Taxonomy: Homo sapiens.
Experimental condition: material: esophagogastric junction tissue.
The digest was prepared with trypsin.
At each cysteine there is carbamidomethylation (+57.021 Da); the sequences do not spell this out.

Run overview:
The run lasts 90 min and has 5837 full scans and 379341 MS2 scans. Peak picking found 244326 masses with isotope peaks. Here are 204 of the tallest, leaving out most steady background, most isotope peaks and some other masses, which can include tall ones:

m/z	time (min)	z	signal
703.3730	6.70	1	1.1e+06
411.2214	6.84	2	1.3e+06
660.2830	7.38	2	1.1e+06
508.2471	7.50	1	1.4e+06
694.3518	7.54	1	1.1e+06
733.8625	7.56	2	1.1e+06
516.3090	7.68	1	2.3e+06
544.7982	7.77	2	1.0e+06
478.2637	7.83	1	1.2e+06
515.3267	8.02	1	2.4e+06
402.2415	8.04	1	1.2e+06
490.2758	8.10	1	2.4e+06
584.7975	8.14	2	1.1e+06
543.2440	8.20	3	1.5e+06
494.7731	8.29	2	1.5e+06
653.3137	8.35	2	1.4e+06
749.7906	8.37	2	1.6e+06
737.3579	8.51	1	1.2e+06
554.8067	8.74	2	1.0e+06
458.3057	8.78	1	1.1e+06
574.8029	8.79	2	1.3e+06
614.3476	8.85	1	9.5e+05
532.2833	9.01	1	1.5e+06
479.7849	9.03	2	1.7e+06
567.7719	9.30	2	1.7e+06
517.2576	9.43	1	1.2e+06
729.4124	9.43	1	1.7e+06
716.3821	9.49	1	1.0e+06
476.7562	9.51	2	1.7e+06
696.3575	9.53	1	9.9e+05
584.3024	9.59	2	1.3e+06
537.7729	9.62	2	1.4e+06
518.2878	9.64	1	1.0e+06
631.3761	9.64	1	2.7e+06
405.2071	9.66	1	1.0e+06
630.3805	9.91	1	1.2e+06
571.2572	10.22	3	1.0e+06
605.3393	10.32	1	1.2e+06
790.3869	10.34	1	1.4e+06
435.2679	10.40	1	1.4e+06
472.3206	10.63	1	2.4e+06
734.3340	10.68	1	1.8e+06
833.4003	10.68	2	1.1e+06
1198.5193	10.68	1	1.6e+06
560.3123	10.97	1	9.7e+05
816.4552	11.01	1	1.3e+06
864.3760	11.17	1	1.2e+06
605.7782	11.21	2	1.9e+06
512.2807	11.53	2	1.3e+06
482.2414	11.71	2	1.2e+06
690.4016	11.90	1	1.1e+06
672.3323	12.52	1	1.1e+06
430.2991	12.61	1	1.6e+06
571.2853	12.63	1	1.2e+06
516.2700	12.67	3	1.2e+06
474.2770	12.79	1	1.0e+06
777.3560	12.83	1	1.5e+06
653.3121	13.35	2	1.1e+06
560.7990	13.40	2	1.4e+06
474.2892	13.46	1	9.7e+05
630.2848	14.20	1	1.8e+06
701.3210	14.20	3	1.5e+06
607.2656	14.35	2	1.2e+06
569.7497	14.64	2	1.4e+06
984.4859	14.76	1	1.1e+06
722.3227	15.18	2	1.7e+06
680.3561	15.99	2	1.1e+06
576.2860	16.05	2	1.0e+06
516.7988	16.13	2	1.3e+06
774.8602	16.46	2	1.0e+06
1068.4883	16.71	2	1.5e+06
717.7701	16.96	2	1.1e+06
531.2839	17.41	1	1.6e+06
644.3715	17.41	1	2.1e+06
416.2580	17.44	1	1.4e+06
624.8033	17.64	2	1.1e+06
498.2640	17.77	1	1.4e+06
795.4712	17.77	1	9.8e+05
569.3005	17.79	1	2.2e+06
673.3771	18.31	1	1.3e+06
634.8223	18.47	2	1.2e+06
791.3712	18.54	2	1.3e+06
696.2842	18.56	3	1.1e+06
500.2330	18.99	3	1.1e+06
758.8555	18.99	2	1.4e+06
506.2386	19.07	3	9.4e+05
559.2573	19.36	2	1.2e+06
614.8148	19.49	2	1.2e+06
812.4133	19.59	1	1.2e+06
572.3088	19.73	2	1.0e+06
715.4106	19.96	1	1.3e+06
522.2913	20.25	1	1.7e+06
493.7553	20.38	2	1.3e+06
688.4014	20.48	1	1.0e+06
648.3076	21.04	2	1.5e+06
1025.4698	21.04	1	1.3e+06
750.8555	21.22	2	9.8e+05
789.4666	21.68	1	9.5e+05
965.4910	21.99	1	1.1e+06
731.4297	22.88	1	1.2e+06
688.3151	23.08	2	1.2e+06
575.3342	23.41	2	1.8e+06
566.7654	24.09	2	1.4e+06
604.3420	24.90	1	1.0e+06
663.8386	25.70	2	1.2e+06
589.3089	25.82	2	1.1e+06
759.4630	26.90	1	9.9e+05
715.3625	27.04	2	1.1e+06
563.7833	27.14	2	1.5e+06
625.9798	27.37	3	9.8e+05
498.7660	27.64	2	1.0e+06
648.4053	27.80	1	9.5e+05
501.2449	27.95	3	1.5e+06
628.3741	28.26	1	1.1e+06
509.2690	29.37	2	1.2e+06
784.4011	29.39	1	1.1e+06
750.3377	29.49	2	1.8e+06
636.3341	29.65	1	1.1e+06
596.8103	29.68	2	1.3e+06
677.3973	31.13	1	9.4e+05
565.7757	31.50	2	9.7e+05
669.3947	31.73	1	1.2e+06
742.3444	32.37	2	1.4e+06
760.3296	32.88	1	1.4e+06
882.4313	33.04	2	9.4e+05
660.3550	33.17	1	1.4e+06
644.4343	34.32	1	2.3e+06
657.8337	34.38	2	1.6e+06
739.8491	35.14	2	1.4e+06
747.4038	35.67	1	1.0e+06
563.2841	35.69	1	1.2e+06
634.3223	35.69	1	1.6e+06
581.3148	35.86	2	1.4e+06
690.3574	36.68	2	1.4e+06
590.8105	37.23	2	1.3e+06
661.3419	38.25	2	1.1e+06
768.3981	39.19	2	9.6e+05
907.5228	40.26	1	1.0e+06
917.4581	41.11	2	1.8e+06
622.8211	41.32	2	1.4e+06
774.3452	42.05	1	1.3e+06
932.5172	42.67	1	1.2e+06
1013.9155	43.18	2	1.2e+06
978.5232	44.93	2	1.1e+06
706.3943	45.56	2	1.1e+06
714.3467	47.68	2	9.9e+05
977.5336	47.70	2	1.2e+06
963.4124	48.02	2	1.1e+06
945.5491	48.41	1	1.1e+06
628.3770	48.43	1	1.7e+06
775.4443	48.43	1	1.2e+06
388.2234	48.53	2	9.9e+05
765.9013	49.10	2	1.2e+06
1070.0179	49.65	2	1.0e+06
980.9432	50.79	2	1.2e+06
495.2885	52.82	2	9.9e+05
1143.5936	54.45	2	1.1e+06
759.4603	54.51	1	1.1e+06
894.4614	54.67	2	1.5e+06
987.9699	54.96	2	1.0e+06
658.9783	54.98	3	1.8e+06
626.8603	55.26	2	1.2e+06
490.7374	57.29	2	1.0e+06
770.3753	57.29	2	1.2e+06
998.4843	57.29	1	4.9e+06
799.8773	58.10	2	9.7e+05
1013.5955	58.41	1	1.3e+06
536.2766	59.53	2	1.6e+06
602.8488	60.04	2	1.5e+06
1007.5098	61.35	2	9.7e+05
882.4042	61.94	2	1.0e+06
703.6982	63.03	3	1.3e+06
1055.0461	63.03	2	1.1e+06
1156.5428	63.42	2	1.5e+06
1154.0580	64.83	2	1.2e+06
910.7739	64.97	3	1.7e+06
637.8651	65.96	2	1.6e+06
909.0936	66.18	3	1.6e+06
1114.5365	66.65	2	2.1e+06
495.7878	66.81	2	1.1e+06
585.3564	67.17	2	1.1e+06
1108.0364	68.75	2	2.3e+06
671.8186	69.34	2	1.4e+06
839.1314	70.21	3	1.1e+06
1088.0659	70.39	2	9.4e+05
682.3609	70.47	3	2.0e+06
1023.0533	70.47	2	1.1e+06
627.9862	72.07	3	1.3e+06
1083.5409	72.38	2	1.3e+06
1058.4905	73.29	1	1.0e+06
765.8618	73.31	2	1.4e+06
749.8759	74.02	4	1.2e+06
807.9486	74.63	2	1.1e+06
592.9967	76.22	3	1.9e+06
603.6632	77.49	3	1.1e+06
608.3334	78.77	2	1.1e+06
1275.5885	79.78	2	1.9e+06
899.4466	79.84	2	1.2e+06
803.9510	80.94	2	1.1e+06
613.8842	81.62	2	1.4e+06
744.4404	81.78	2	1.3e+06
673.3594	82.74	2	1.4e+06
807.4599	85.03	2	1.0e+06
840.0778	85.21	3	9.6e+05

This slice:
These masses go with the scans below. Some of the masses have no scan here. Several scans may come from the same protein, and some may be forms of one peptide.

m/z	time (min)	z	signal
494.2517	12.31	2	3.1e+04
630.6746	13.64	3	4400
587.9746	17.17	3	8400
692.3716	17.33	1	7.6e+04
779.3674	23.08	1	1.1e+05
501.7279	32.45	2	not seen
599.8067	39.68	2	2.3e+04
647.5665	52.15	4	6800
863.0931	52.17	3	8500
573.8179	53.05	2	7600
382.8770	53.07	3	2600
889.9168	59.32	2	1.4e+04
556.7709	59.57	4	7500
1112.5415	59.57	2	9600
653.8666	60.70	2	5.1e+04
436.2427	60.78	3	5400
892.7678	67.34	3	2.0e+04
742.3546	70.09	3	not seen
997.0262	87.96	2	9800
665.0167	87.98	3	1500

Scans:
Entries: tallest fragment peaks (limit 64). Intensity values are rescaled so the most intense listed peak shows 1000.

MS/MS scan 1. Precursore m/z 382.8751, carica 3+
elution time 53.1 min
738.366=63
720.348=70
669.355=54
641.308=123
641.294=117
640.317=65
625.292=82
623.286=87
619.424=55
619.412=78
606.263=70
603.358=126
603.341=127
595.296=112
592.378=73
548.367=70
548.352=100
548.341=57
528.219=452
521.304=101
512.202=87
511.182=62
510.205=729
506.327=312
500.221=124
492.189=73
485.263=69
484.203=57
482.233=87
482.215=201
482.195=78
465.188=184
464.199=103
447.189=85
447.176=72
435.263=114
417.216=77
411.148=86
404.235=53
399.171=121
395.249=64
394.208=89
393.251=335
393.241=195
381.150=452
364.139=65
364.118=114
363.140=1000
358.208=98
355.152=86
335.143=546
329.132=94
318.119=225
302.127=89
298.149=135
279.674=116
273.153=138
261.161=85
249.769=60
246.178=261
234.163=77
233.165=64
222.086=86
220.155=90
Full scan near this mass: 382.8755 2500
Best candidate: ENHFLIFVK (prob. 0.90)
Source protein: Schlafen family member 5 (SLFN5, Q08AF3)
Annotated peaks:
738.366=63 <?>
720.348=70 <?>
669.355=54 <?>
641.308=123 <b5>
641.294=117 <?>
640.317=65 <?>
625.292=82 <?>
623.286=87 <b5-H2O>
619.424=55 <?>
619.412=78 <y5>
606.263=70 <?>
603.358=126 <?>
603.341=127 <?>
595.296=112 <?>
592.378=73 <?>
548.367=70 <?>
548.352=100 <?>
548.341=57 <?>
528.219=452 <b4>
521.304=101 <?>
512.202=87 <?>
511.182=62 <?>
510.205=729 <b4-H2O>
506.327=312 <y4>
500.221=124 <a4>
492.189=73 <?>
485.263=69 <?>
484.203=57 <?>
482.233=87 <?>
482.215=201 <?>
482.195=78 <?>
465.188=184 <?>
464.199=103 <?>
447.189=85 <?>
447.176=72 <?>
435.263=114 <?>
417.216=77 <?>
411.148=86 <?>
404.235=53 <?>
399.171=121 <?>
395.249=64 <?>
394.208=89 <?>
393.251=335 <y3>
393.241=195 <?>
381.150=452 <b3>
364.139=65 <?>
364.118=114 <b3-NH3>
363.140=1000 <b3-H2O>
358.208=98 <?>
355.152=86 <?>
335.143=546 <?>
329.132=94 <?>
318.119=225 <?>
302.127=89 <?>
298.149=135 <?>
279.674=116 <?>
273.153=138 <?>
261.161=85 <int. FL>
249.769=60 <?>
246.178=261 <y2>
234.163=77 <?>
233.165=64 <int. FL-CO>
222.086=86 <?>
220.155=90 <?>

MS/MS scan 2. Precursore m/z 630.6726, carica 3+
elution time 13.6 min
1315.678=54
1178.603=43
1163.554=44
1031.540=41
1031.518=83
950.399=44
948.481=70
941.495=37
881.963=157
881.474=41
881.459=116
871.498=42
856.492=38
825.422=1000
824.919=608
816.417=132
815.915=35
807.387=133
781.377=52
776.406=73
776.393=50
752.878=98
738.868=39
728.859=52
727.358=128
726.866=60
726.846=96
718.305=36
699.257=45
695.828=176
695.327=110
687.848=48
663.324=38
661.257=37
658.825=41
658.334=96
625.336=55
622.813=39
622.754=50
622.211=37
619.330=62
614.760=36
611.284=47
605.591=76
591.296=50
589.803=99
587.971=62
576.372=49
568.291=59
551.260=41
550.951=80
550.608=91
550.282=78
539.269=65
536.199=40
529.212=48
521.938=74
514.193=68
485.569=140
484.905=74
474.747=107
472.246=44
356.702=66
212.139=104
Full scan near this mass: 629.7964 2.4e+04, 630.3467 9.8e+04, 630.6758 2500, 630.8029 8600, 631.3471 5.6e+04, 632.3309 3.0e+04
Best candidate: KLPVHHFCTQRPEIK (prob. 0.99)
Source protein: Schlafen family member 5 (SLFN5, Q08AF3)
Annotated peaks:
1315.678=54 <y10>
1178.603=43 <y9>
1163.554=44 <?>
1031.540=41 <y8>
1031.518=83 <?>
950.399=44 <?>
948.481=70 <?>
941.495=37 <?>
881.963=157 <y14^2 13C>
881.474=41 <?>
881.459=116 <y14^2>
871.498=42 <y7>
856.492=38 <?>
825.422=1000 <y13^2 13C>
824.919=608 <y13^2>
816.417=132 <y13-NH3^2>
815.915=35 <b13^2>
807.387=133 <?>
781.377=52 <?>
776.406=73 <?>
776.393=50 <y12^2>
752.878=98 <?>
738.868=39 <?>
728.859=52 <?>
727.358=128 <?>
726.866=60 <y11^2>
726.846=96 <?>
718.305=36 <?>
699.257=45 <?>
695.828=176 <?>
695.327=110 <?>
687.848=48 <?>
663.324=38 <?>
661.257=37 <?>
658.825=41 <?>
658.334=96 <y10^2>
625.336=55 <?>
622.813=39 <?>
622.754=50 <?>
622.211=37 <?>
619.330=62 <?>
614.760=36 <?>
611.284=47 <?>
605.591=76 <?>
591.296=50 <?>
589.803=99 <y9^2>
587.971=62 <?>
576.372=49 <?>
568.291=59 <?>
551.260=41 <?>
550.951=80 <?>
550.608=91 <?>
550.282=78 <y13^3>
539.269=65 <?>
536.199=40 <?>
529.212=48 <?>
521.938=74 <?>
514.193=68 <?>
485.569=140 <?>
484.905=74 <?>
474.747=107 <?>
472.246=44 <?>
356.702=66 <?>
212.139=104 <?>

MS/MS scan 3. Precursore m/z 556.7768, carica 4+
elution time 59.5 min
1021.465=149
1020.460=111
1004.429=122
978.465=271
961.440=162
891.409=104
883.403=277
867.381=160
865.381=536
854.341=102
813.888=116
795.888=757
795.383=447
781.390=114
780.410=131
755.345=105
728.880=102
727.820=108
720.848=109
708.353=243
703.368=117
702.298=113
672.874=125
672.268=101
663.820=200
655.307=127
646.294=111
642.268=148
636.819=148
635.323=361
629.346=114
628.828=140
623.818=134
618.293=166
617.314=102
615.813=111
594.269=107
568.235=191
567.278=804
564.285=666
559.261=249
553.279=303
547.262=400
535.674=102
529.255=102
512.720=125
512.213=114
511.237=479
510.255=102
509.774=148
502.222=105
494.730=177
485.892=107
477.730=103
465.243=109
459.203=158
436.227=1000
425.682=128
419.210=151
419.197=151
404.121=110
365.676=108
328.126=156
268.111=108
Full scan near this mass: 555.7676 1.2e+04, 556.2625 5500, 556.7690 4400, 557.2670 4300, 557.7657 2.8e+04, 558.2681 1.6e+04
Best candidate: NNFEHIQHIIIDDAQNFR (prob. 0.99)
Source protein: Schlafen family member 5 (SLFN5, Q08AF3)
Annotated peaks:
1021.465=149 <?>
1020.460=111 <b8>
1004.429=122 <?>
978.465=271 <y8>
961.440=162 <y8-NH3>
891.409=104 <?>
883.403=277 <b7>
867.381=160 <?>
865.381=536 <y7>
854.341=102 <?>
813.888=116 <?>
795.888=757 <b13^2 13C>
795.383=447 <b13^2>
781.390=114 <?>
780.410=131 <?>
755.345=105 <b6>
728.880=102 <b12-H2O^2>
727.820=108 <?>
720.848=109 <?>
708.353=243 <?>
703.368=117 <?>
702.298=113 <?>
672.874=125 <?>
672.268=101 <?>
663.820=200 <?>
655.307=127 <?>
646.294=111 <?>
642.268=148 <b5>
636.819=148 <?>
635.323=361 <y5>
629.346=114 <?>
628.828=140 <?>
623.818=134 <b10^2>
618.293=166 <y5-NH3>
617.314=102 <?>
615.813=111 <?>
594.269=107 <?>
568.235=191 <?>
567.278=804 <b9^2>
564.285=666 <y4>
559.261=249 <?>
553.279=303 <?>
547.262=400 <y4-NH3>
535.674=102 <?>
529.255=102 <?>
512.720=125 <?>
512.213=114 <?>
511.237=479 <?>
510.255=102 <?>
509.774=148 <?>
502.222=105 <b8-NH3^2>
494.730=177 <?>
485.892=107 <?>
477.730=103 <?>
465.243=109 <?>
459.203=158 <?>
436.227=1000 <y3>
425.682=128 <?>
419.210=151 <y3-NH3>
419.197=151 <?>
404.121=110 <?>
365.676=108 <?>
328.126=156 <?>
268.111=108 <?>

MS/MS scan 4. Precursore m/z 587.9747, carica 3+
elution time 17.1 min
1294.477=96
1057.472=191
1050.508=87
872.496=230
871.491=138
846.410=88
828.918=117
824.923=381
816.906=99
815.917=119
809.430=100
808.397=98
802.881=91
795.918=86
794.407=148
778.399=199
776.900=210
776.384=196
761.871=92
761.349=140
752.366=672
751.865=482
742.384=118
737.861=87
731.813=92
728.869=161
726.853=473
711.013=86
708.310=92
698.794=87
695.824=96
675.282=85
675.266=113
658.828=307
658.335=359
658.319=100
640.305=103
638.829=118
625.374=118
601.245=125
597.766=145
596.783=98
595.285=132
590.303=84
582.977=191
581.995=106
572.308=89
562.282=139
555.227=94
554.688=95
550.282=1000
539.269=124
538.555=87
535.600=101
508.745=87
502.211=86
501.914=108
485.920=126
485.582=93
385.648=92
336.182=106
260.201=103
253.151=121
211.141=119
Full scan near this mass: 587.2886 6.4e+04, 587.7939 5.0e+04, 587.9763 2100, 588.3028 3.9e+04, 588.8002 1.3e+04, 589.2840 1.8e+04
Against scan 2, the neutral mass is about 128.09 Da lighter. Shared peaks include that scan's y7, y10^2, y11^2, y12^2, y13^2 and y13^3. Shifted by that mass, divided by the ion's charge: scan 2's b13^2 to 751.87 (b12^2 here).
Best candidate: LPVHHFCTQRPEIK (prob. 0.99)
Source protein: Schlafen family member 5 (SLFN5, Q08AF3)
Annotated peaks:
1294.477=96 <?>
1057.472=191 <?>
1050.508=87 <?>
872.496=230 <?>
871.491=138 <y7>
846.410=88 <?>
828.918=117 <?>
824.923=381 <y13^2>
816.906=99 <?>
815.917=119 <y13-H2O^2>
809.430=100 <?>
808.397=98 <b13^2>
802.881=91 <?>
795.918=86 <?>
794.407=148 <?>
778.399=199 <?>
776.900=210 <?>
776.384=196 <y12^2>
761.871=92 <?>
761.349=140 <?>
752.366=672 <b12^2 13C>
751.865=482 <b12^2>
742.384=118 <?>
737.861=87 <?>
731.813=92 <?>
728.869=161 <?>
726.853=473 <y11^2>
711.013=86 <?>
708.310=92 <?>
698.794=87 <?>
695.824=96 <?>
675.282=85 <?>
675.266=113 <?>
658.828=307 <?>
658.335=359 <y10^2>
658.319=100 <?>
640.305=103 <?>
638.829=118 <b10^2>
625.374=118 <y5-NH3>
601.245=125 <?>
597.766=145 <?>
596.783=98 <?>
595.285=132 <?>
590.303=84 <?>
582.977=191 <?>
581.995=106 <?>
572.308=89 <?>
562.282=139 <?>
555.227=94 <?>
554.688=95 <?>
550.282=1000 <y13^3>
539.269=124 <?>
538.555=87 <?>
535.600=101 <?>
508.745=87 <?>
502.211=86 <?>
501.914=108 <?>
485.920=126 <?>
485.582=93 <?>
385.648=92 <?>
336.182=106 <?>
260.201=103 <y2>
253.151=121 <?>
211.141=119 <b2>

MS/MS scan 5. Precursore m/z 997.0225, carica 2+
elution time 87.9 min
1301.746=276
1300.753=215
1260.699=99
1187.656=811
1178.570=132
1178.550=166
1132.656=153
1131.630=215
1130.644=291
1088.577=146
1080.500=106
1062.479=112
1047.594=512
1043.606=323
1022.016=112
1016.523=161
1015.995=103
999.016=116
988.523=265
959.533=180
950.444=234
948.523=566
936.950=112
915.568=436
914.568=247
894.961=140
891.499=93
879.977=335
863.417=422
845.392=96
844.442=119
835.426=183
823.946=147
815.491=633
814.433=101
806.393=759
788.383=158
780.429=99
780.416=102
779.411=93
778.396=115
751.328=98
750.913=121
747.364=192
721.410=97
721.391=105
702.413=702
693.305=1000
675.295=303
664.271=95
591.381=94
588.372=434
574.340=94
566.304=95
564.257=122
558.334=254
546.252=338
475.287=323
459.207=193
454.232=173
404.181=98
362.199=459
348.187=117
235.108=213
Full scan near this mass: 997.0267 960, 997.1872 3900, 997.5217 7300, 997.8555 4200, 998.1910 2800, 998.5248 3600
Best candidate: SFLSEELGSEVLNLLTNK (prob. 0.99)
Source protein: Schlafen family member 5 (SLFN5, Q08AF3)
Annotated peaks:
1301.746=276 <y12 13C>
1300.753=215 <y12>
1260.699=99 <?>
1187.656=811 <y11>
1178.570=132 <?>
1178.550=166 <b11>
1132.656=153 <?>
1131.630=215 <?>
1130.644=291 <y10>
1088.577=146 <?>
1080.500=106 <?>
1062.479=112 <?>
1047.594=512 <?>
1043.606=323 <y9>
1022.016=112 <?>
1016.523=161 <?>
1015.995=103 <?>
999.016=116 <?>
988.523=265 <precursor-NH3^2>
959.533=180 <?>
950.444=234 <b9>
948.523=566 <?>
936.950=112 <?>
915.568=436 <?>
914.568=247 <y8>
894.961=140 <?>
891.499=93 <?>
879.977=335 <y16^2>
863.417=422 <b8>
845.392=96 <b8-H2O>
844.442=119 <?>
835.426=183 <?>
823.946=147 <?>
815.491=633 <y7>
814.433=101 <y15-H2O^2>
806.393=759 <b7>
788.383=158 <b7-H2O>
780.429=99 <?>
780.416=102 <?>
779.411=93 <?>
778.396=115 <a7>
751.328=98 <?>
750.913=121 <?>
747.364=192 <?>
721.410=97 <?>
721.391=105 <?>
702.413=702 <y6>
693.305=1000 <b6>
675.295=303 <b6-H2O>
664.271=95 <?>
591.381=94 <?>
588.372=434 <y5>
574.340=94 <?>
566.304=95 <?>
564.257=122 <b5>
558.334=254 <?>
546.252=338 <b5-H2O>
475.287=323 <y4>
459.207=193 <int. LSEE>
454.232=173 <?>
404.181=98 <?>
362.199=459 <y3>
348.187=117 <b3>
235.108=213 <b2>
Further peaks fit a co-eluting peptide: LMEPIYLVEIQCPEQVVGGIYGVLNR (3+), giving 558.33 -> y5, 891.50 -> y8, 948.52 -> y9, 1047.59 -> y10

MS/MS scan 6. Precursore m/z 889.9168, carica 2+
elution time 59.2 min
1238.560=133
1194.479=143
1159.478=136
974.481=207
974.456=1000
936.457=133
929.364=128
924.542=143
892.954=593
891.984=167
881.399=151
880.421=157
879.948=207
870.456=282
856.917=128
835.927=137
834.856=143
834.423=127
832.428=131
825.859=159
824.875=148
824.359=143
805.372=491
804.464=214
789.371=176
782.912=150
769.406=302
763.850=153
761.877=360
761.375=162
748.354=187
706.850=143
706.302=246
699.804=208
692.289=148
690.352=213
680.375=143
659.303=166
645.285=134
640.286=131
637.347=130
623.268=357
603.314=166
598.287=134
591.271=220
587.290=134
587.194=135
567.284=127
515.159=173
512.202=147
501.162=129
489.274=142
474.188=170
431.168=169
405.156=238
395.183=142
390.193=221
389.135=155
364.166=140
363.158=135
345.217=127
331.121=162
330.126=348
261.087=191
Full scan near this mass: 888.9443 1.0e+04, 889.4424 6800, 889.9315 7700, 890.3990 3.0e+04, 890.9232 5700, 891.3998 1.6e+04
Best candidate: IDVDTNFPECVVDAGK (prob. 0.90)
Source protein: Schlafen family member 5 (SLFN5, Q08AF3)
Annotated peaks:
1238.560=133 <?>
1194.479=143 <?>
1159.478=136 <?>
974.481=207 <?>
974.456=1000 <y9>
936.457=133 <?>
929.364=128 <?>
924.542=143 <?>
892.954=593 <?>
891.984=167 <?>
881.399=151 <precursor-NH3^2>
880.421=157 <?>
879.948=207 <?>
870.456=282 <?>
856.917=128 <?>
835.927=137 <?>
834.856=143 <?>
834.423=127 <?>
832.428=131 <?>
825.859=159 <?>
824.875=148 <y15-NH3^2>
824.359=143 <y15-H2O^2>
805.372=491 <b7>
804.464=214 <?>
789.371=176 <?>
782.912=150 <?>
769.406=302 <?>
763.850=153 <?>
761.877=360 <?>
761.375=162 <?>
748.354=187 <y7>
706.850=143 <?>
706.302=246 <?>
699.804=208 <?>
692.289=148 <?>
690.352=213 <?>
680.375=143 <?>
659.303=166 <?>
645.285=134 <?>
640.286=131 <b6-H2O>
637.347=130 <?>
623.268=357 <?>
603.314=166 <?>
598.287=134 <?>
591.271=220 <?>
587.290=134 <?>
587.194=135 <?>
567.284=127 <?>
515.159=173 <?>
512.202=147 <?>
501.162=129 <?>
489.274=142 <y5>
474.188=170 <?>
431.168=169 <?>
405.156=238 <?>
395.183=142 <?>
390.193=221 <y4>
389.135=155 <?>
364.166=140 <?>
363.158=135 <?>
345.217=127 <?>
331.121=162 <int. DTN>
330.126=348 <int. DVD>
261.087=191 <?>

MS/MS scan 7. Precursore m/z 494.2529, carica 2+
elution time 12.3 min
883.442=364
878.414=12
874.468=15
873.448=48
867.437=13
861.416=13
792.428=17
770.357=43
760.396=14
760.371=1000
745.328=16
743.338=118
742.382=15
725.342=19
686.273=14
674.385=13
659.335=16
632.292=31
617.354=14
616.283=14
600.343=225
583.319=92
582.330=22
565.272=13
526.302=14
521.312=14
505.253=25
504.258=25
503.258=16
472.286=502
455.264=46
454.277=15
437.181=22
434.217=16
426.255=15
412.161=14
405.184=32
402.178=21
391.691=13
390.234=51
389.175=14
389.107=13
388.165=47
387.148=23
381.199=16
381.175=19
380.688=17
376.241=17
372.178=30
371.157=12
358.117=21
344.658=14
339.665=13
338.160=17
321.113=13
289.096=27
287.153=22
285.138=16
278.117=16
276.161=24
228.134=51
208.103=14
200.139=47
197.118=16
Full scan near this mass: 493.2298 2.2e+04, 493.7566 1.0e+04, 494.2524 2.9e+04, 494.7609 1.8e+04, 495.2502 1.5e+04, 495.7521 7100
Best candidate: NICQPVTR (prob. 0.95)
Source protein: Schlafen family member 5 (SLFN5, Q08AF3)
Annotated peaks:
883.442=364 <?>
878.414=12 <?>
874.468=15 <?>
873.448=48 <y7>
867.437=13 <?>
861.416=13 <?>
792.428=17 <?>
770.357=43 <?>
760.396=14 <?>
760.371=1000 <y6>
745.328=16 <?>
743.338=118 <y6-NH3>
742.382=15 <?>
725.342=19 <?>
686.273=14 <?>
674.385=13 <?>
659.335=16 <?>
632.292=31 <?>
617.354=14 <?>
616.283=14 <?>
600.343=225 <y5>
583.319=92 <y5-NH3>
582.330=22 <y5-H2O>
565.272=13 <?>
526.302=14 <?>
521.312=14 <?>
505.253=25 <?>
504.258=25 <?>
503.258=16 <?>
472.286=502 <y4>
455.264=46 <y4-NH3>
454.277=15 <y4-H2O>
437.181=22 <?>
434.217=16 <?>
426.255=15 <?>
412.161=14 <?>
405.184=32 <?>
402.178=21 <int. ICQ>
391.691=13 <?>
390.234=51 <?>
389.175=14 <?>
389.107=13 <?>
388.165=47 <b3>
387.148=23 <?>
381.199=16 <?>
381.175=19 <?>
380.688=17 <y6^2>
376.241=17 <?>
372.178=30 <y6-NH3^2>
371.157=12 <?>
358.117=21 <?>
344.658=14 <?>
339.665=13 <?>
338.160=17 <?>
321.113=13 <?>
289.096=27 <int. CQ>
287.153=22 <?>
285.138=16 <?>
278.117=16 <?>
276.161=24 <y2>
228.134=51 <b2>
208.103=14 <?>
200.139=47 <a2>
197.118=16 <?>

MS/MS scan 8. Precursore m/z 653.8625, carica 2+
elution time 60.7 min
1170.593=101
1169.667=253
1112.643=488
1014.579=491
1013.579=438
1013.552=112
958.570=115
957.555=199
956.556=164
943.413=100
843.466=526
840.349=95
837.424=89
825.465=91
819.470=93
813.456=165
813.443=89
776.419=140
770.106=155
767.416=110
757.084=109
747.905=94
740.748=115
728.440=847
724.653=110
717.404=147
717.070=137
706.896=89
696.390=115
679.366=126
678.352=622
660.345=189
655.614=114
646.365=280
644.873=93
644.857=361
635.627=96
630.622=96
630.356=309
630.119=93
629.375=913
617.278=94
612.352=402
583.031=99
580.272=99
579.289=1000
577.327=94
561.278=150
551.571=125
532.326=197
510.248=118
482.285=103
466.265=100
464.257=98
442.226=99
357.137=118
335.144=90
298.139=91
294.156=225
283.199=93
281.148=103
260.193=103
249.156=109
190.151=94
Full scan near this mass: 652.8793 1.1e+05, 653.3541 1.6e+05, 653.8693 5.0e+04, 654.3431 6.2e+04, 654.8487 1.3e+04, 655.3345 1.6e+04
Best candidate: HGVGLDVPPIFR (prob. 0.99)
Source protein: Schlafen family member 5 (SLFN5, Q08AF3)
Annotated peaks:
1170.593=101 <?>
1169.667=253 <y11>
1112.643=488 <y10>
1014.579=491 <y9 13C>
1013.579=438 <y9>
1013.552=112 <?>
958.570=115 <?>
957.555=199 <y8 13C>
956.556=164 <y8>
943.413=100 <?>
843.466=526 <y7>
840.349=95 <?>
837.424=89 <?>
825.465=91 <y7-H2O>
819.470=93 <?>
813.456=165 <?>
813.443=89 <?>
776.419=140 <?>
770.106=155 <?>
767.416=110 <?>
757.084=109 <?>
747.905=94 <?>
740.748=115 <?>
728.440=847 <y6>
724.653=110 <?>
717.404=147 <?>
717.070=137 <?>
706.896=89 <?>
696.390=115 <?>
679.366=126 <?>
678.352=622 <b7>
660.345=189 <b7-H2O>
655.614=114 <?>
646.365=280 <?>
644.873=93 <?>
644.857=361 <precursor-H2O^2>
635.627=96 <?>
630.622=96 <?>
630.356=309 <?>
630.119=93 <?>
629.375=913 <y5>
617.278=94 <?>
612.352=402 <y5-NH3>
583.031=99 <?>
580.272=99 <?>
579.289=1000 <b6>
577.327=94 <?>
561.278=150 <b6-H2O>
551.571=125 <?>
532.326=197 <y4>
510.248=118 <?>
482.285=103 <?>
466.265=100 <?>
464.257=98 <b5>
442.226=99 <?>
357.137=118 <?>
335.144=90 <?>
298.139=91 <?>
294.156=225 <b3>
283.199=93 <?>
281.148=103 <?>
260.193=103 <?>
249.156=109 <?>
190.151=94 <?>

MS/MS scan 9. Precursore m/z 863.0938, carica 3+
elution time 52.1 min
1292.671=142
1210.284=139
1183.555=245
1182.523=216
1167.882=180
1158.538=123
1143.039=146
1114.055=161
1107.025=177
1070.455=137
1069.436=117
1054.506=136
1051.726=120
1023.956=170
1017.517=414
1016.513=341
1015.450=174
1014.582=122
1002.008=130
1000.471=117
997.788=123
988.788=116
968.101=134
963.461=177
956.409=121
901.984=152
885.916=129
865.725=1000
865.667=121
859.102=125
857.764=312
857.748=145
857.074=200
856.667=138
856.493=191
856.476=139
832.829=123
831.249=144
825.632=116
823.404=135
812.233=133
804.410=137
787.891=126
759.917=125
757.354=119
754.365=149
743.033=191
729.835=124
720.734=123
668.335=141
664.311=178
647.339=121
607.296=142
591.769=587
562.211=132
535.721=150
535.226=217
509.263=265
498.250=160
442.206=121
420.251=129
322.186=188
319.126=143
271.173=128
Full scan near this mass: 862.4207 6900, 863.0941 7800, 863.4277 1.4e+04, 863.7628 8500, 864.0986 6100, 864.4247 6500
Best candidate: NVFHCEPANILYICENQPLKK (prob. 0.90)
Source protein: Schlafen family member 5 (SLFN5, Q08AF3)
Annotated peaks:
1292.671=142 <y10>
1210.284=139 <?>
1183.555=245 <?>
1182.523=216 <b10>
1167.882=180 <?>
1158.538=123 <?>
1143.039=146 <?>
1114.055=161 <y18^2>
1107.025=177 <?>
1070.455=137 <?>
1069.436=117 <b9>
1054.506=136 <?>
1051.726=120 <?>
1023.956=170 <?>
1017.517=414 <y8 13C>
1016.513=341 <y8>
1015.450=174 <?>
1014.582=122 <?>
1002.008=130 <?>
1000.471=117 <?>
997.788=123 <?>
988.788=116 <?>
968.101=134 <?>
963.461=177 <?>
956.409=121 <?>
901.984=152 <?>
885.916=129 <?>
865.725=1000 <?>
865.667=121 <?>
859.102=125 <?>
857.764=312 <?>
857.748=145 <?>
857.074=200 <?>
856.667=138 <?>
856.493=191 <y7>
856.476=139 <?>
832.829=123 <?>
831.249=144 <?>
825.632=116 <?>
823.404=135 <?>
812.233=133 <?>
804.410=137 <?>
787.891=126 <?>
759.917=125 <y12^2>
757.354=119 <?>
754.365=149 <?>
743.033=191 <y18^3>
729.835=124 <b12^2>
720.734=123 <?>
668.335=141 <?>
664.311=178 <?>
647.339=121 <?>
607.296=142 <?>
591.769=587 <b10^2>
562.211=132 <?>
535.721=150 <?>
535.226=217 <b9^2>
509.263=265 <?>
498.250=160 <b4>
442.206=121 <?>
420.251=129 <?>
322.186=188 <?>
319.126=143 <?>
271.173=128 <?>

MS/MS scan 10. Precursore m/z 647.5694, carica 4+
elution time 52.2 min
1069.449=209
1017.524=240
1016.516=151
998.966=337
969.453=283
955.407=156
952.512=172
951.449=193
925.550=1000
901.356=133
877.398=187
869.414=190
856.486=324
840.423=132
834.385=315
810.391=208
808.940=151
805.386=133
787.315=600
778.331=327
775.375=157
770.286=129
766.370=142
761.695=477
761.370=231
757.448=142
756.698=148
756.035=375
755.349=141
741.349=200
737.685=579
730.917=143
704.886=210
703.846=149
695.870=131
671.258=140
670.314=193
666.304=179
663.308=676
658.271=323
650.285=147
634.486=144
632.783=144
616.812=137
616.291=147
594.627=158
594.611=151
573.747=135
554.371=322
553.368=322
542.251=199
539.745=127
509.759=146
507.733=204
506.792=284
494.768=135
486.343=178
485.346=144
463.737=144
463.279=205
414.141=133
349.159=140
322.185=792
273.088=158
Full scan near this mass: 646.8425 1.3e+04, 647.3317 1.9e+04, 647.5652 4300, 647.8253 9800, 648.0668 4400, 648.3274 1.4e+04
Same neutral mass as scan 9, at another charge and at about the same time. The peaks in common include scan 9's b9, y7 and y8.
Best candidate: NVFHCEPANILYICENQPLKK (prob. 0.90)
Source protein: Schlafen family member 5 (SLFN5, Q08AF3)
Annotated peaks:
1069.449=209 <b9>
1017.524=240 <?>
1016.516=151 <y8>
998.966=337 <?>
969.453=283 <?>
955.407=156 <b8>
952.512=172 <?>
951.449=193 <?>
925.550=1000 <?>
901.356=133 <?>
877.398=187 <?>
869.414=190 <?>
856.486=324 <y7>
840.423=132 <?>
834.385=315 <?>
810.391=208 <?>
808.940=151 <?>
805.386=133 <?>
787.315=600 <b6>
778.331=327 <?>
775.375=157 <?>
770.286=129 <b6-NH3>
766.370=142 <?>
761.695=477 <?>
761.370=231 <?>
757.448=142 <?>
756.698=148 <?>
756.035=375 <?>
755.349=141 <?>
741.349=200 <?>
737.685=579 <?>
730.917=143 <?>
704.886=210 <?>
703.846=149 <?>
695.870=131 <?>
671.258=140 <?>
670.314=193 <?>
666.304=179 <?>
663.308=676 <?>
658.271=323 <b5>
650.285=147 <?>
634.486=144 <?>
632.783=144 <?>
616.812=137 <?>
616.291=147 <?>
594.627=158 <?>
594.611=151 <?>
573.747=135 <?>
554.371=322 <?>
553.368=322 <?>
542.251=199 <?>
539.745=127 <?>
509.759=146 <?>
507.733=204 <?>
506.792=284 <?>
494.768=135 <?>
486.343=178 <?>
485.346=144 <y4>
463.737=144 <?>
463.279=205 <?>
414.141=133 <?>
349.159=140 <?>
322.185=792 <?>
273.088=158 <?>

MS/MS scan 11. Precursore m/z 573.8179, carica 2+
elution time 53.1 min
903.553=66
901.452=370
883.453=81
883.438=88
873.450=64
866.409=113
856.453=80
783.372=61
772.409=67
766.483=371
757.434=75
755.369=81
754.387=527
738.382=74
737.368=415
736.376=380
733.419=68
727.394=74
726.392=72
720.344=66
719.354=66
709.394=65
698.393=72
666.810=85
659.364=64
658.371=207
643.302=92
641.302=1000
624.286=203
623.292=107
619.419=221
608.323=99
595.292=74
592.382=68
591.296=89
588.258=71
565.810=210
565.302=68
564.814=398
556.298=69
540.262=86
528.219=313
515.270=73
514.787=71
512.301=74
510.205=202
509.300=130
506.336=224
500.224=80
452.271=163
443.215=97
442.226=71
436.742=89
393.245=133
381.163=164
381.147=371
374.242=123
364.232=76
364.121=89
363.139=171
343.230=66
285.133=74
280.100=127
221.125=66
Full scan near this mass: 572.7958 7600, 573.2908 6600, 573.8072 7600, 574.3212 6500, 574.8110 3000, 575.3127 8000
Same neutral mass as scan 1, in a different charge state and at about the same time. The peaks in common include that scan's b3, b4, b5, y3, y4 and y5.
Best candidate: ENHFLIFVK (prob. 0.99)
Source protein: Schlafen family member 5 (SLFN5, Q08AF3)
Annotated peaks:
903.553=66 <y7>
901.452=370 <b7>
883.453=81 <b7-H2O>
883.438=88 <?>
873.450=64 <?>
866.409=113 <?>
856.453=80 <?>
783.372=61 <?>
772.409=67 <?>
766.483=371 <y6>
757.434=75 <?>
755.369=81 <?>
754.387=527 <b6>
738.382=74 <?>
737.368=415 <b6-NH3>
736.376=380 <b6-H2O>
733.419=68 <?>
727.394=74 <?>
726.392=72 <a6>
720.344=66 <?>
719.354=66 <?>
709.394=65 <?>
698.393=72 <?>
666.810=85 <?>
659.364=64 <?>
658.371=207 <?>
643.302=92 <?>
641.302=1000 <b5>
624.286=203 <b5-NH3>
623.292=107 <b5-H2O>
619.419=221 <y5>
608.323=99 <?>
595.292=74 <?>
592.382=68 <?>
591.296=89 <?>
588.258=71 <?>
565.810=210 <?>
565.302=68 <precursor-NH3^2>
564.814=398 <precursor-H2O^2>
556.298=69 <?>
540.262=86 <?>
528.219=313 <b4>
515.270=73 <?>
514.787=71 <?>
512.301=74 <?>
510.205=202 <b4-H2O>
509.300=130 <y8^2>
506.336=224 <y4>
500.224=80 <a4>
452.271=163 <y7^2>
443.215=97 <?>
442.226=71 <b7-H2O^2>
436.742=89 <?>
393.245=133 <y3>
381.163=164 <?>
381.147=371 <b3>
374.242=123 <int. FLI>
364.232=76 <?>
364.121=89 <b3-NH3>
363.139=171 <b3-H2O>
343.230=66 <?>
285.133=74 <int. HF>
280.100=127 <?>
221.125=66 <?>

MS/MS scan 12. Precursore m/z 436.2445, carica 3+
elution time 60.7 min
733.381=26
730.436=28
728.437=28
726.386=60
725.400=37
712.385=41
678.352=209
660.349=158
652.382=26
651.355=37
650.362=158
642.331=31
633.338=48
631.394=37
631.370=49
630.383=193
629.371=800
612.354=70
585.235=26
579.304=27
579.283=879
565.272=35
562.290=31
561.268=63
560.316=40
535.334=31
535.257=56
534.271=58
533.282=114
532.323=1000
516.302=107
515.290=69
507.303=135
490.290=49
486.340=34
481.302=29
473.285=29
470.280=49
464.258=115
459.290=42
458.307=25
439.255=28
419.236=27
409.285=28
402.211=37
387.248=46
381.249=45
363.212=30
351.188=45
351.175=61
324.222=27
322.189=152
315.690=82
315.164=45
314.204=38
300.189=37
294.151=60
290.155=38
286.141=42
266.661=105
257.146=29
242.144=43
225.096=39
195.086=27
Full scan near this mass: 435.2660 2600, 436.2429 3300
Same neutral mass as scan 8, in a different charge state and at about the same time. The peaks in common include that scan's b3, b5, b6, b7, y4, y5 and y6.
Best candidate: HGVGLDVPPIFR (prob. 0.99)
Source protein: Schlafen family member 5 (SLFN5, Q08AF3)
Annotated peaks:
733.381=26 <?>
730.436=28 <?>
728.437=28 <y6>
726.386=60 <?>
725.400=37 <?>
712.385=41 <?>
678.352=209 <b7>
660.349=158 <?>
652.382=26 <?>
651.355=37 <?>
650.362=158 <?>
642.331=31 <?>
633.338=48 <?>
631.394=37 <?>
631.370=49 <?>
630.383=193 <?>
629.371=800 <y5>
612.354=70 <?>
585.235=26 <?>
579.304=27 <?>
579.283=879 <b6>
565.272=35 <?>
562.290=31 <?>
561.268=63 <b6-H2O>
560.316=40 <?>
535.334=31 <?>
535.257=56 <?>
534.271=58 <?>
533.282=114 <?>
532.323=1000 <y4>
516.302=107 <?>
515.290=69 <y4-NH3>
507.303=135 <?>
490.290=49 <?>
486.340=34 <?>
481.302=29 <?>
473.285=29 <?>
470.280=49 <?>
464.258=115 <b5>
459.290=42 <?>
458.307=25 <?>
439.255=28 <?>
419.236=27 <?>
409.285=28 <?>
402.211=37 <?>
387.248=46 <?>
381.249=45 <?>
363.212=30 <?>
351.188=45 <?>
351.175=61 <b4>
324.222=27 <?>
322.189=152 <?>
315.690=82 <?>
315.164=45 <?>
314.204=38 <?>
300.189=37 <?>
294.151=60 <b3>
290.155=38 <?>
286.141=42 <?>
266.661=105 <y4^2>
257.146=29 <?>
242.144=43 <?>
225.096=39 <?>
195.086=27 <b2>

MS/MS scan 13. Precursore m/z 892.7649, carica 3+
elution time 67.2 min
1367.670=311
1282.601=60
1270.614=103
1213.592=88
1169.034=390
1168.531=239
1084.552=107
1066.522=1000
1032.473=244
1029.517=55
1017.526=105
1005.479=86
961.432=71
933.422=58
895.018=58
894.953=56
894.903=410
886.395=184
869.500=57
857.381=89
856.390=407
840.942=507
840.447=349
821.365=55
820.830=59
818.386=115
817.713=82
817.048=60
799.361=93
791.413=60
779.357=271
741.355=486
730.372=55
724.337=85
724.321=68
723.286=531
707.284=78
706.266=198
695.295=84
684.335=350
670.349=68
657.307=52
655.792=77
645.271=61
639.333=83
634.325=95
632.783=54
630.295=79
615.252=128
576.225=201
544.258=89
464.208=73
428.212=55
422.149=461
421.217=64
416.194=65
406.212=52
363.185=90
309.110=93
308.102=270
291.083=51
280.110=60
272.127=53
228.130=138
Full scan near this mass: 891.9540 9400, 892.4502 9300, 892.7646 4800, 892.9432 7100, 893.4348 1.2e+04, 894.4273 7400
Best candidate: LNLPESTHVEFVMFSTDVSHCVK (prob. 0.90)
Source protein: Schlafen family member 5 (SLFN5, Q08AF3)
Annotated peaks:
1367.670=311 <?>
1282.601=60 <?>
1270.614=103 <?>
1213.592=88 <?>
1169.034=390 <y20^2 13C>
1168.531=239 <y20^2>
1084.552=107 <?>
1066.522=1000 <?>
1032.473=244 <y9>
1029.517=55 <?>
1017.526=105 <?>
1005.479=86 <?>
961.432=71 <y16^2>
933.422=58 <?>
895.018=58 <?>
894.953=56 <?>
894.903=410 <?>
886.395=184 <?>
869.500=57 <?>
857.381=89 <?>
856.390=407 <?>
840.942=507 <?>
840.447=349 <?>
821.365=55 <?>
820.830=59 <?>
818.386=115 <?>
817.713=82 <?>
817.048=60 <y21^3>
799.361=93 <?>
791.413=60 <?>
779.357=271 <y20^3>
741.355=486 <?>
730.372=55 <?>
724.337=85 <?>
724.321=68 <?>
723.286=531 <?>
707.284=78 <?>
706.266=198 <?>
695.295=84 <?>
684.335=350 <?>
670.349=68 <?>
657.307=52 <?>
655.792=77 <y11^2>
645.271=61 <?>
639.333=83 <?>
634.325=95 <b11^2>
632.783=54 <?>
630.295=79 <y5>
615.252=128 <?>
576.225=201 <?>
544.258=89 <?>
464.208=73 <?>
428.212=55 <?>
422.149=461 <?>
421.217=64 <?>
416.194=65 <?>
406.212=52 <y3>
363.185=90 <?>
309.110=93 <?>
308.102=270 <?>
291.083=51 <?>
280.110=60 <?>
272.127=53 <?>
228.130=138 <b2>

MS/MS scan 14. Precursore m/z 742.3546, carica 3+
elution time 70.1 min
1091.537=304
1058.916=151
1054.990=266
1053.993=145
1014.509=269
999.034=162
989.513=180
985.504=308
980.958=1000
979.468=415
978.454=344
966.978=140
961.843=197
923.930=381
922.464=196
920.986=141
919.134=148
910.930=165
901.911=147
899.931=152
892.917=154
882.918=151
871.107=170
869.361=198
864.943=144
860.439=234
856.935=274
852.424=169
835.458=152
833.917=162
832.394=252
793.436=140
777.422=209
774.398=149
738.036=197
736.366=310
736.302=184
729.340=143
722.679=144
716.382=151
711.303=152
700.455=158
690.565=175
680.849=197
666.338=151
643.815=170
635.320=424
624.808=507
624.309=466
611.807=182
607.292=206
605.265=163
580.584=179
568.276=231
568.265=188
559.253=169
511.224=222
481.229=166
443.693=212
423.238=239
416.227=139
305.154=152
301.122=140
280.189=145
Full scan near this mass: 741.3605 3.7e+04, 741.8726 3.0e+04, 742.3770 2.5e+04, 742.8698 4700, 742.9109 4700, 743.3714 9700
Best candidate: NN(+0.98)FEHIQHIIIDDAQNFR (prob. 0.25); else N(+0.98)NFEHIQHIIIDDAQNFR (prob. 0.25)
Source protein: Schlafen family member 5 (SLFN5, Q08AF3), if the peptide is right
Annotated peaks under the best match:
1091.537=304 <y9>
1058.916=151 <?>
1054.990=266 <?>
1053.993=145 <?>
1014.509=269 <?>
999.034=162 <?>
989.513=180 <?>
985.504=308 <?>
980.958=1000 <?>
979.468=415 <?>
978.454=344 <y8>
966.978=140 <?>
961.843=197 <?>
923.930=381 <?>
922.464=196 <?>
920.986=141 <?>
919.134=148 <?>
910.930=165 <?>
901.911=147 <?>
899.931=152 <?>
892.917=154 <?>
882.918=151 <?>
871.107=170 <?>
869.361=198 <?>
864.943=144 <?>
860.439=234 <y14^2>
856.935=274 <?>
852.424=169 <?>
835.458=152 <?>
833.917=162 <?>
832.394=252 <?>
793.436=140 <?>
777.422=209 <?>
774.398=149 <?>
738.036=197 <?>
736.366=310 <?>
736.302=184 <?>
729.340=143 <?>
722.679=144 <?>
716.382=151 <?>
711.303=152 <?>
700.455=158 <?>
690.565=175 <?>
680.849=197 <b11^2>
666.338=151 <?>
643.815=170 <?>
635.320=424 <y5>
624.808=507 <b10^2 13C>
624.309=466 <b10^2>
611.807=182 <?>
607.292=206 <?>
605.265=163 <?>
580.584=179 <?>
568.276=231 <?>
568.265=188 <?>
559.253=169 <b9-NH3^2>
511.224=222 <b8^2>
481.229=166 <?>
443.693=212 <?>
423.238=239 <?>
416.227=139 <?>
305.154=152 <y2-NH3>
301.122=140 <?>
280.189=145 <?>

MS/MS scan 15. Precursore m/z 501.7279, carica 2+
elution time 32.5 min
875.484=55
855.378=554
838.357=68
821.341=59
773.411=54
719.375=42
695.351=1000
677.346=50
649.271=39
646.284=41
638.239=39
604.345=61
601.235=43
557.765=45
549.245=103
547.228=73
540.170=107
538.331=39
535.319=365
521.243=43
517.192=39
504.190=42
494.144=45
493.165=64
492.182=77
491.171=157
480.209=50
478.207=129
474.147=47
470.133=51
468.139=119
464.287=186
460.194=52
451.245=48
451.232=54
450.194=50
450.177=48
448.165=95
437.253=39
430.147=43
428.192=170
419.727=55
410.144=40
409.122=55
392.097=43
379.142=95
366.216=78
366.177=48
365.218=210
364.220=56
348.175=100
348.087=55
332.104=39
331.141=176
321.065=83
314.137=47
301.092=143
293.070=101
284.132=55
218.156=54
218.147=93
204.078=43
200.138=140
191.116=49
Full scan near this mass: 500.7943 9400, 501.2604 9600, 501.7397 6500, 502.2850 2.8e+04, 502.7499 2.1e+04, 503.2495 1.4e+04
Best candidate: FCCAVFAK (prob. 0.99)
Source protein: Schlafen family member 5 (SLFN5, Q08AF3) (or a close relative)
Annotated peaks:
875.484=55 <?>
855.378=554 <y7>
838.357=68 <y7-NH3>
821.341=59 <?>
773.411=54 <?>
719.375=42 <?>
695.351=1000 <y6>
677.346=50 <?>
649.271=39 <?>
646.284=41 <?>
638.239=39 <b5>
604.345=61 <?>
601.235=43 <?>
557.765=45 <?>
549.245=103 <?>
547.228=73 <?>
540.170=107 <?>
538.331=39 <?>
535.319=365 <y5>
521.243=43 <?>
517.192=39 <?>
504.190=42 <?>
494.144=45 <?>
493.165=64 <?>
492.182=77 <?>
491.171=157 <int. CCAV>
480.209=50 <?>
478.207=129 <int. CAVF>
474.147=47 <?>
470.133=51 <?>
468.139=119 <b3>
464.287=186 <y4>
460.194=52 <?>
451.245=48 <?>
451.232=54 <?>
450.194=50 <?>
450.177=48 <?>
448.165=95 <?>
437.253=39 <?>
430.147=43 <?>
428.192=170 <y7^2>
419.727=55 <?>
410.144=40 <?>
409.122=55 <?>
392.097=43 <?>
379.142=95 <?>
366.216=78 <?>
366.177=48 <?>
365.218=210 <y3>
364.220=56 <?>
348.175=100 <y6^2>
348.087=55 <?>
332.104=39 <?>
331.141=176 <int. CAV>
321.065=83 <int. CC>
314.137=47 <?>
301.092=143 <?>
293.070=101 <int. CC-CO>
284.132=55 <?>
218.156=54 <?>
218.147=93 <y2>
204.078=43 <?>
200.138=140 <y2-H2O>
191.116=49 <?>

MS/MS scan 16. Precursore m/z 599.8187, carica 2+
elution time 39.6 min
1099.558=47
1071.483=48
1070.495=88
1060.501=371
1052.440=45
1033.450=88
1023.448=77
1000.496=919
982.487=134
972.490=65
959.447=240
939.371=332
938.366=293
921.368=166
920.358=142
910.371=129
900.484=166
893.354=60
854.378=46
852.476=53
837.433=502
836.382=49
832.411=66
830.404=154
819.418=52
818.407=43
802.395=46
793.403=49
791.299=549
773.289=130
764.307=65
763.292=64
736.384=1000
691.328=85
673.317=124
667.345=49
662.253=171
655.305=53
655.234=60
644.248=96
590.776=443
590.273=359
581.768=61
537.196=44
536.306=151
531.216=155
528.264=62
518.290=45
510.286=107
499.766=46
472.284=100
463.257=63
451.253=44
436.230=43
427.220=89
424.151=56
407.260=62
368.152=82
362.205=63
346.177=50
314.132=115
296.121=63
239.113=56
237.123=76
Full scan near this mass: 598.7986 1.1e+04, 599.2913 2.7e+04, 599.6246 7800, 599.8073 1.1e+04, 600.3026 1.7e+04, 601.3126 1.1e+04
Best candidate: VVYTPESLYK (prob. 0.99)
Source protein: Schlafen family member 5 (SLFN5, Q08AF3)
Annotated peaks:
1099.558=47 <y9>
1071.483=48 <?>
1070.495=88 <?>
1060.501=371 <?>
1052.440=45 <?>
1033.450=88 <?>
1023.448=77 <?>
1000.496=919 <y8>
982.487=134 <y8-H2O>
972.490=65 <?>
959.447=240 <?>
939.371=332 <?>
938.366=293 <?>
921.368=166 <?>
920.358=142 <?>
910.371=129 <?>
900.484=166 <?>
893.354=60 <?>
854.378=46 <?>
852.476=53 <?>
837.433=502 <y7>
836.382=49 <?>
832.411=66 <?>
830.404=154 <?>
819.418=52 <y7-H2O>
818.407=43 <?>
802.395=46 <?>
793.403=49 <?>
791.299=549 <?>
773.289=130 <?>
764.307=65 <?>
763.292=64 <?>
736.384=1000 <y6>
691.328=85 <?>
673.317=124 <?>
667.345=49 <?>
662.253=171 <?>
655.305=53 <?>
655.234=60 <?>
644.248=96 <?>
590.776=443 <?>
590.273=359 <?>
581.768=61 <?>
537.196=44 <?>
536.306=151 <?>
531.216=155 <?>
528.264=62 <?>
518.290=45 <?>
510.286=107 <y4>
499.766=46 <?>
472.284=100 <?>
463.257=63 <b4>
451.253=44 <?>
436.230=43 <?>
427.220=89 <int. PESL>
424.151=56 <?>
407.260=62 <?>
368.152=82 <?>
362.205=63 <b3>
346.177=50 <?>
314.132=115 <int. PES>
296.121=63 <int. PES-H2O>
239.113=56 <?>
237.123=76 <?>
Further peaks fit a co-eluting peptide: HTEYMEFLK (2+), giving 239.11 -> b2, 368.15 -> b3, 407.26 -> y3, 531.22 -> b4, 536.31 -> y4, 662.25 -> b5, 667.35 -> y5, 791.30 -> b6, 830.40 -> y6, 938.37 -> b7, 959.45 -> y7, 1060.50 -> y8

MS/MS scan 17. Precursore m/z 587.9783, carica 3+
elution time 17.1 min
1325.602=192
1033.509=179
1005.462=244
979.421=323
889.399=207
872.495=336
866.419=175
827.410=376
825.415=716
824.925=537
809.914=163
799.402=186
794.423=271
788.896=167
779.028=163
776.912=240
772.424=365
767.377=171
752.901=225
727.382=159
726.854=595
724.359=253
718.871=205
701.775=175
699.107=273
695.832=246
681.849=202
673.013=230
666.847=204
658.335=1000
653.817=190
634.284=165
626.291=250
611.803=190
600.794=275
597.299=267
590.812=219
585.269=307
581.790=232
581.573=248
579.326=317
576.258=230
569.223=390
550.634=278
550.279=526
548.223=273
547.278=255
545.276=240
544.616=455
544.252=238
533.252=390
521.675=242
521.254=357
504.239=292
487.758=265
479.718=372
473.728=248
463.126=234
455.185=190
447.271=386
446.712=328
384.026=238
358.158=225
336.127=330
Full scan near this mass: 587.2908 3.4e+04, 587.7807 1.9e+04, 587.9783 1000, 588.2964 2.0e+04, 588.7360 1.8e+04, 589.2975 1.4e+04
Same precursor as scan 4 and at about the same time. Recurring here: scan 4's y10^2, y11^2 and y13^2.
Best candidate: LPVHHFCTQRPEIK (prob. 0.60)
Source protein: Schlafen family member 5 (SLFN5, Q08AF3), if the peptide is right
Annotated peaks:
1325.602=192 <?>
1033.509=179 <?>
1005.462=244 <?>
979.421=323 <?>
889.399=207 <?>
872.495=336 <?>
866.419=175 <?>
827.410=376 <?>
825.415=716 <?>
824.925=537 <y13^2>
809.914=163 <?>
799.402=186 <b13-H2O^2>
794.423=271 <?>
788.896=167 <?>
779.028=163 <?>
776.912=240 <?>
772.424=365 <?>
767.377=171 <y12-H2O^2>
752.901=225 <?>
727.382=159 <?>
726.854=595 <y11^2>
724.359=253 <?>
718.871=205 <?>
701.775=175 <?>
699.107=273 <?>
695.832=246 <?>
681.849=202 <?>
673.013=230 <?>
666.847=204 <?>
658.335=1000 <y10^2>
653.817=190 <?>
634.284=165 <?>
626.291=250 <?>
611.803=190 <?>
600.794=275 <?>
597.299=267 <?>
590.812=219 <?>
585.269=307 <?>
581.790=232 <?>
581.573=248 <?>
579.326=317 <?>
576.258=230 <?>
569.223=390 <?>
550.634=278 <?>
550.279=526 <?>
548.223=273 <?>
547.278=255 <?>
545.276=240 <?>
544.616=455 <?>
544.252=238 <?>
533.252=390 <?>
521.675=242 <?>
521.254=357 <?>
504.239=292 <?>
487.758=265 <?>
479.718=372 <?>
473.728=248 <?>
463.126=234 <?>
455.185=190 <?>
447.271=386 <b4>
446.712=328 <?>
384.026=238 <?>
358.158=225 <?>
336.127=330 <?>

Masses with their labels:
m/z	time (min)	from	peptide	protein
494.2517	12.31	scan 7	NICQPVTR	SLFN5
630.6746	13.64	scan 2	KLPVHHFCTQRPEIK	SLFN5
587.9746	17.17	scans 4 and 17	LPVHHFCTQRPEIK	SLFN5
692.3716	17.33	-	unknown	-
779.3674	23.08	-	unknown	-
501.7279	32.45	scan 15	FCCAVFAK	SLFN5 (or a close relative)
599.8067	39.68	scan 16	VVYTPESLYK	SLFN5
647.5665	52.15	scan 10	NVFHCEPANILYICENQPLKK	SLFN5
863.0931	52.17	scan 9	NVFHCEPANILYICENQPLKK	SLFN5
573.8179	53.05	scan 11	ENHFLIFVK	SLFN5
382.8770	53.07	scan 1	ENHFLIFVK	SLFN5
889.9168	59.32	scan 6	IDVDTNFPECVVDAGK	SLFN5
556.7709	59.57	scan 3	NNFEHIQHIIIDDAQNFR	SLFN5
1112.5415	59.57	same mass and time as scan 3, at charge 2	NNFEHIQHIIIDDAQNFR	SLFN5
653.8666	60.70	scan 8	HGVGLDVPPIFR	SLFN5
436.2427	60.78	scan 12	HGVGLDVPPIFR	SLFN5
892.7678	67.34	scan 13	LNLPESTHVEFVMFSTDVSHCVK	SLFN5
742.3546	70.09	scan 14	NN(+0.98)FEHIQHIIIDDAQNFR (only a guess)	SLFN5, if the peptide is right
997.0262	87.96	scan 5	SFLSEELGSEVLNLLTNK	SLFN5
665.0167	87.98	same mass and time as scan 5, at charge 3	SFLSEELGSEVLNLLTNK	SLFN5

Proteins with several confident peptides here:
- Scans 1, 2, 3, 4, 5, 6, 7, 8, 9, 10, 11, 12, 13, 15 and 16: 12 peptides of Schlafen family member 5 (SLFN5, Q08AF3). These scans cover residues 5-20, 72-83, 92-100, 187-209, 261-275, 301-308, 385-394, 542-559, 597-617, 625-632 and 638-655 of its 891 residues. 1 of the peptides could also come from a close relative. Scans 14 and 17 may belong here too.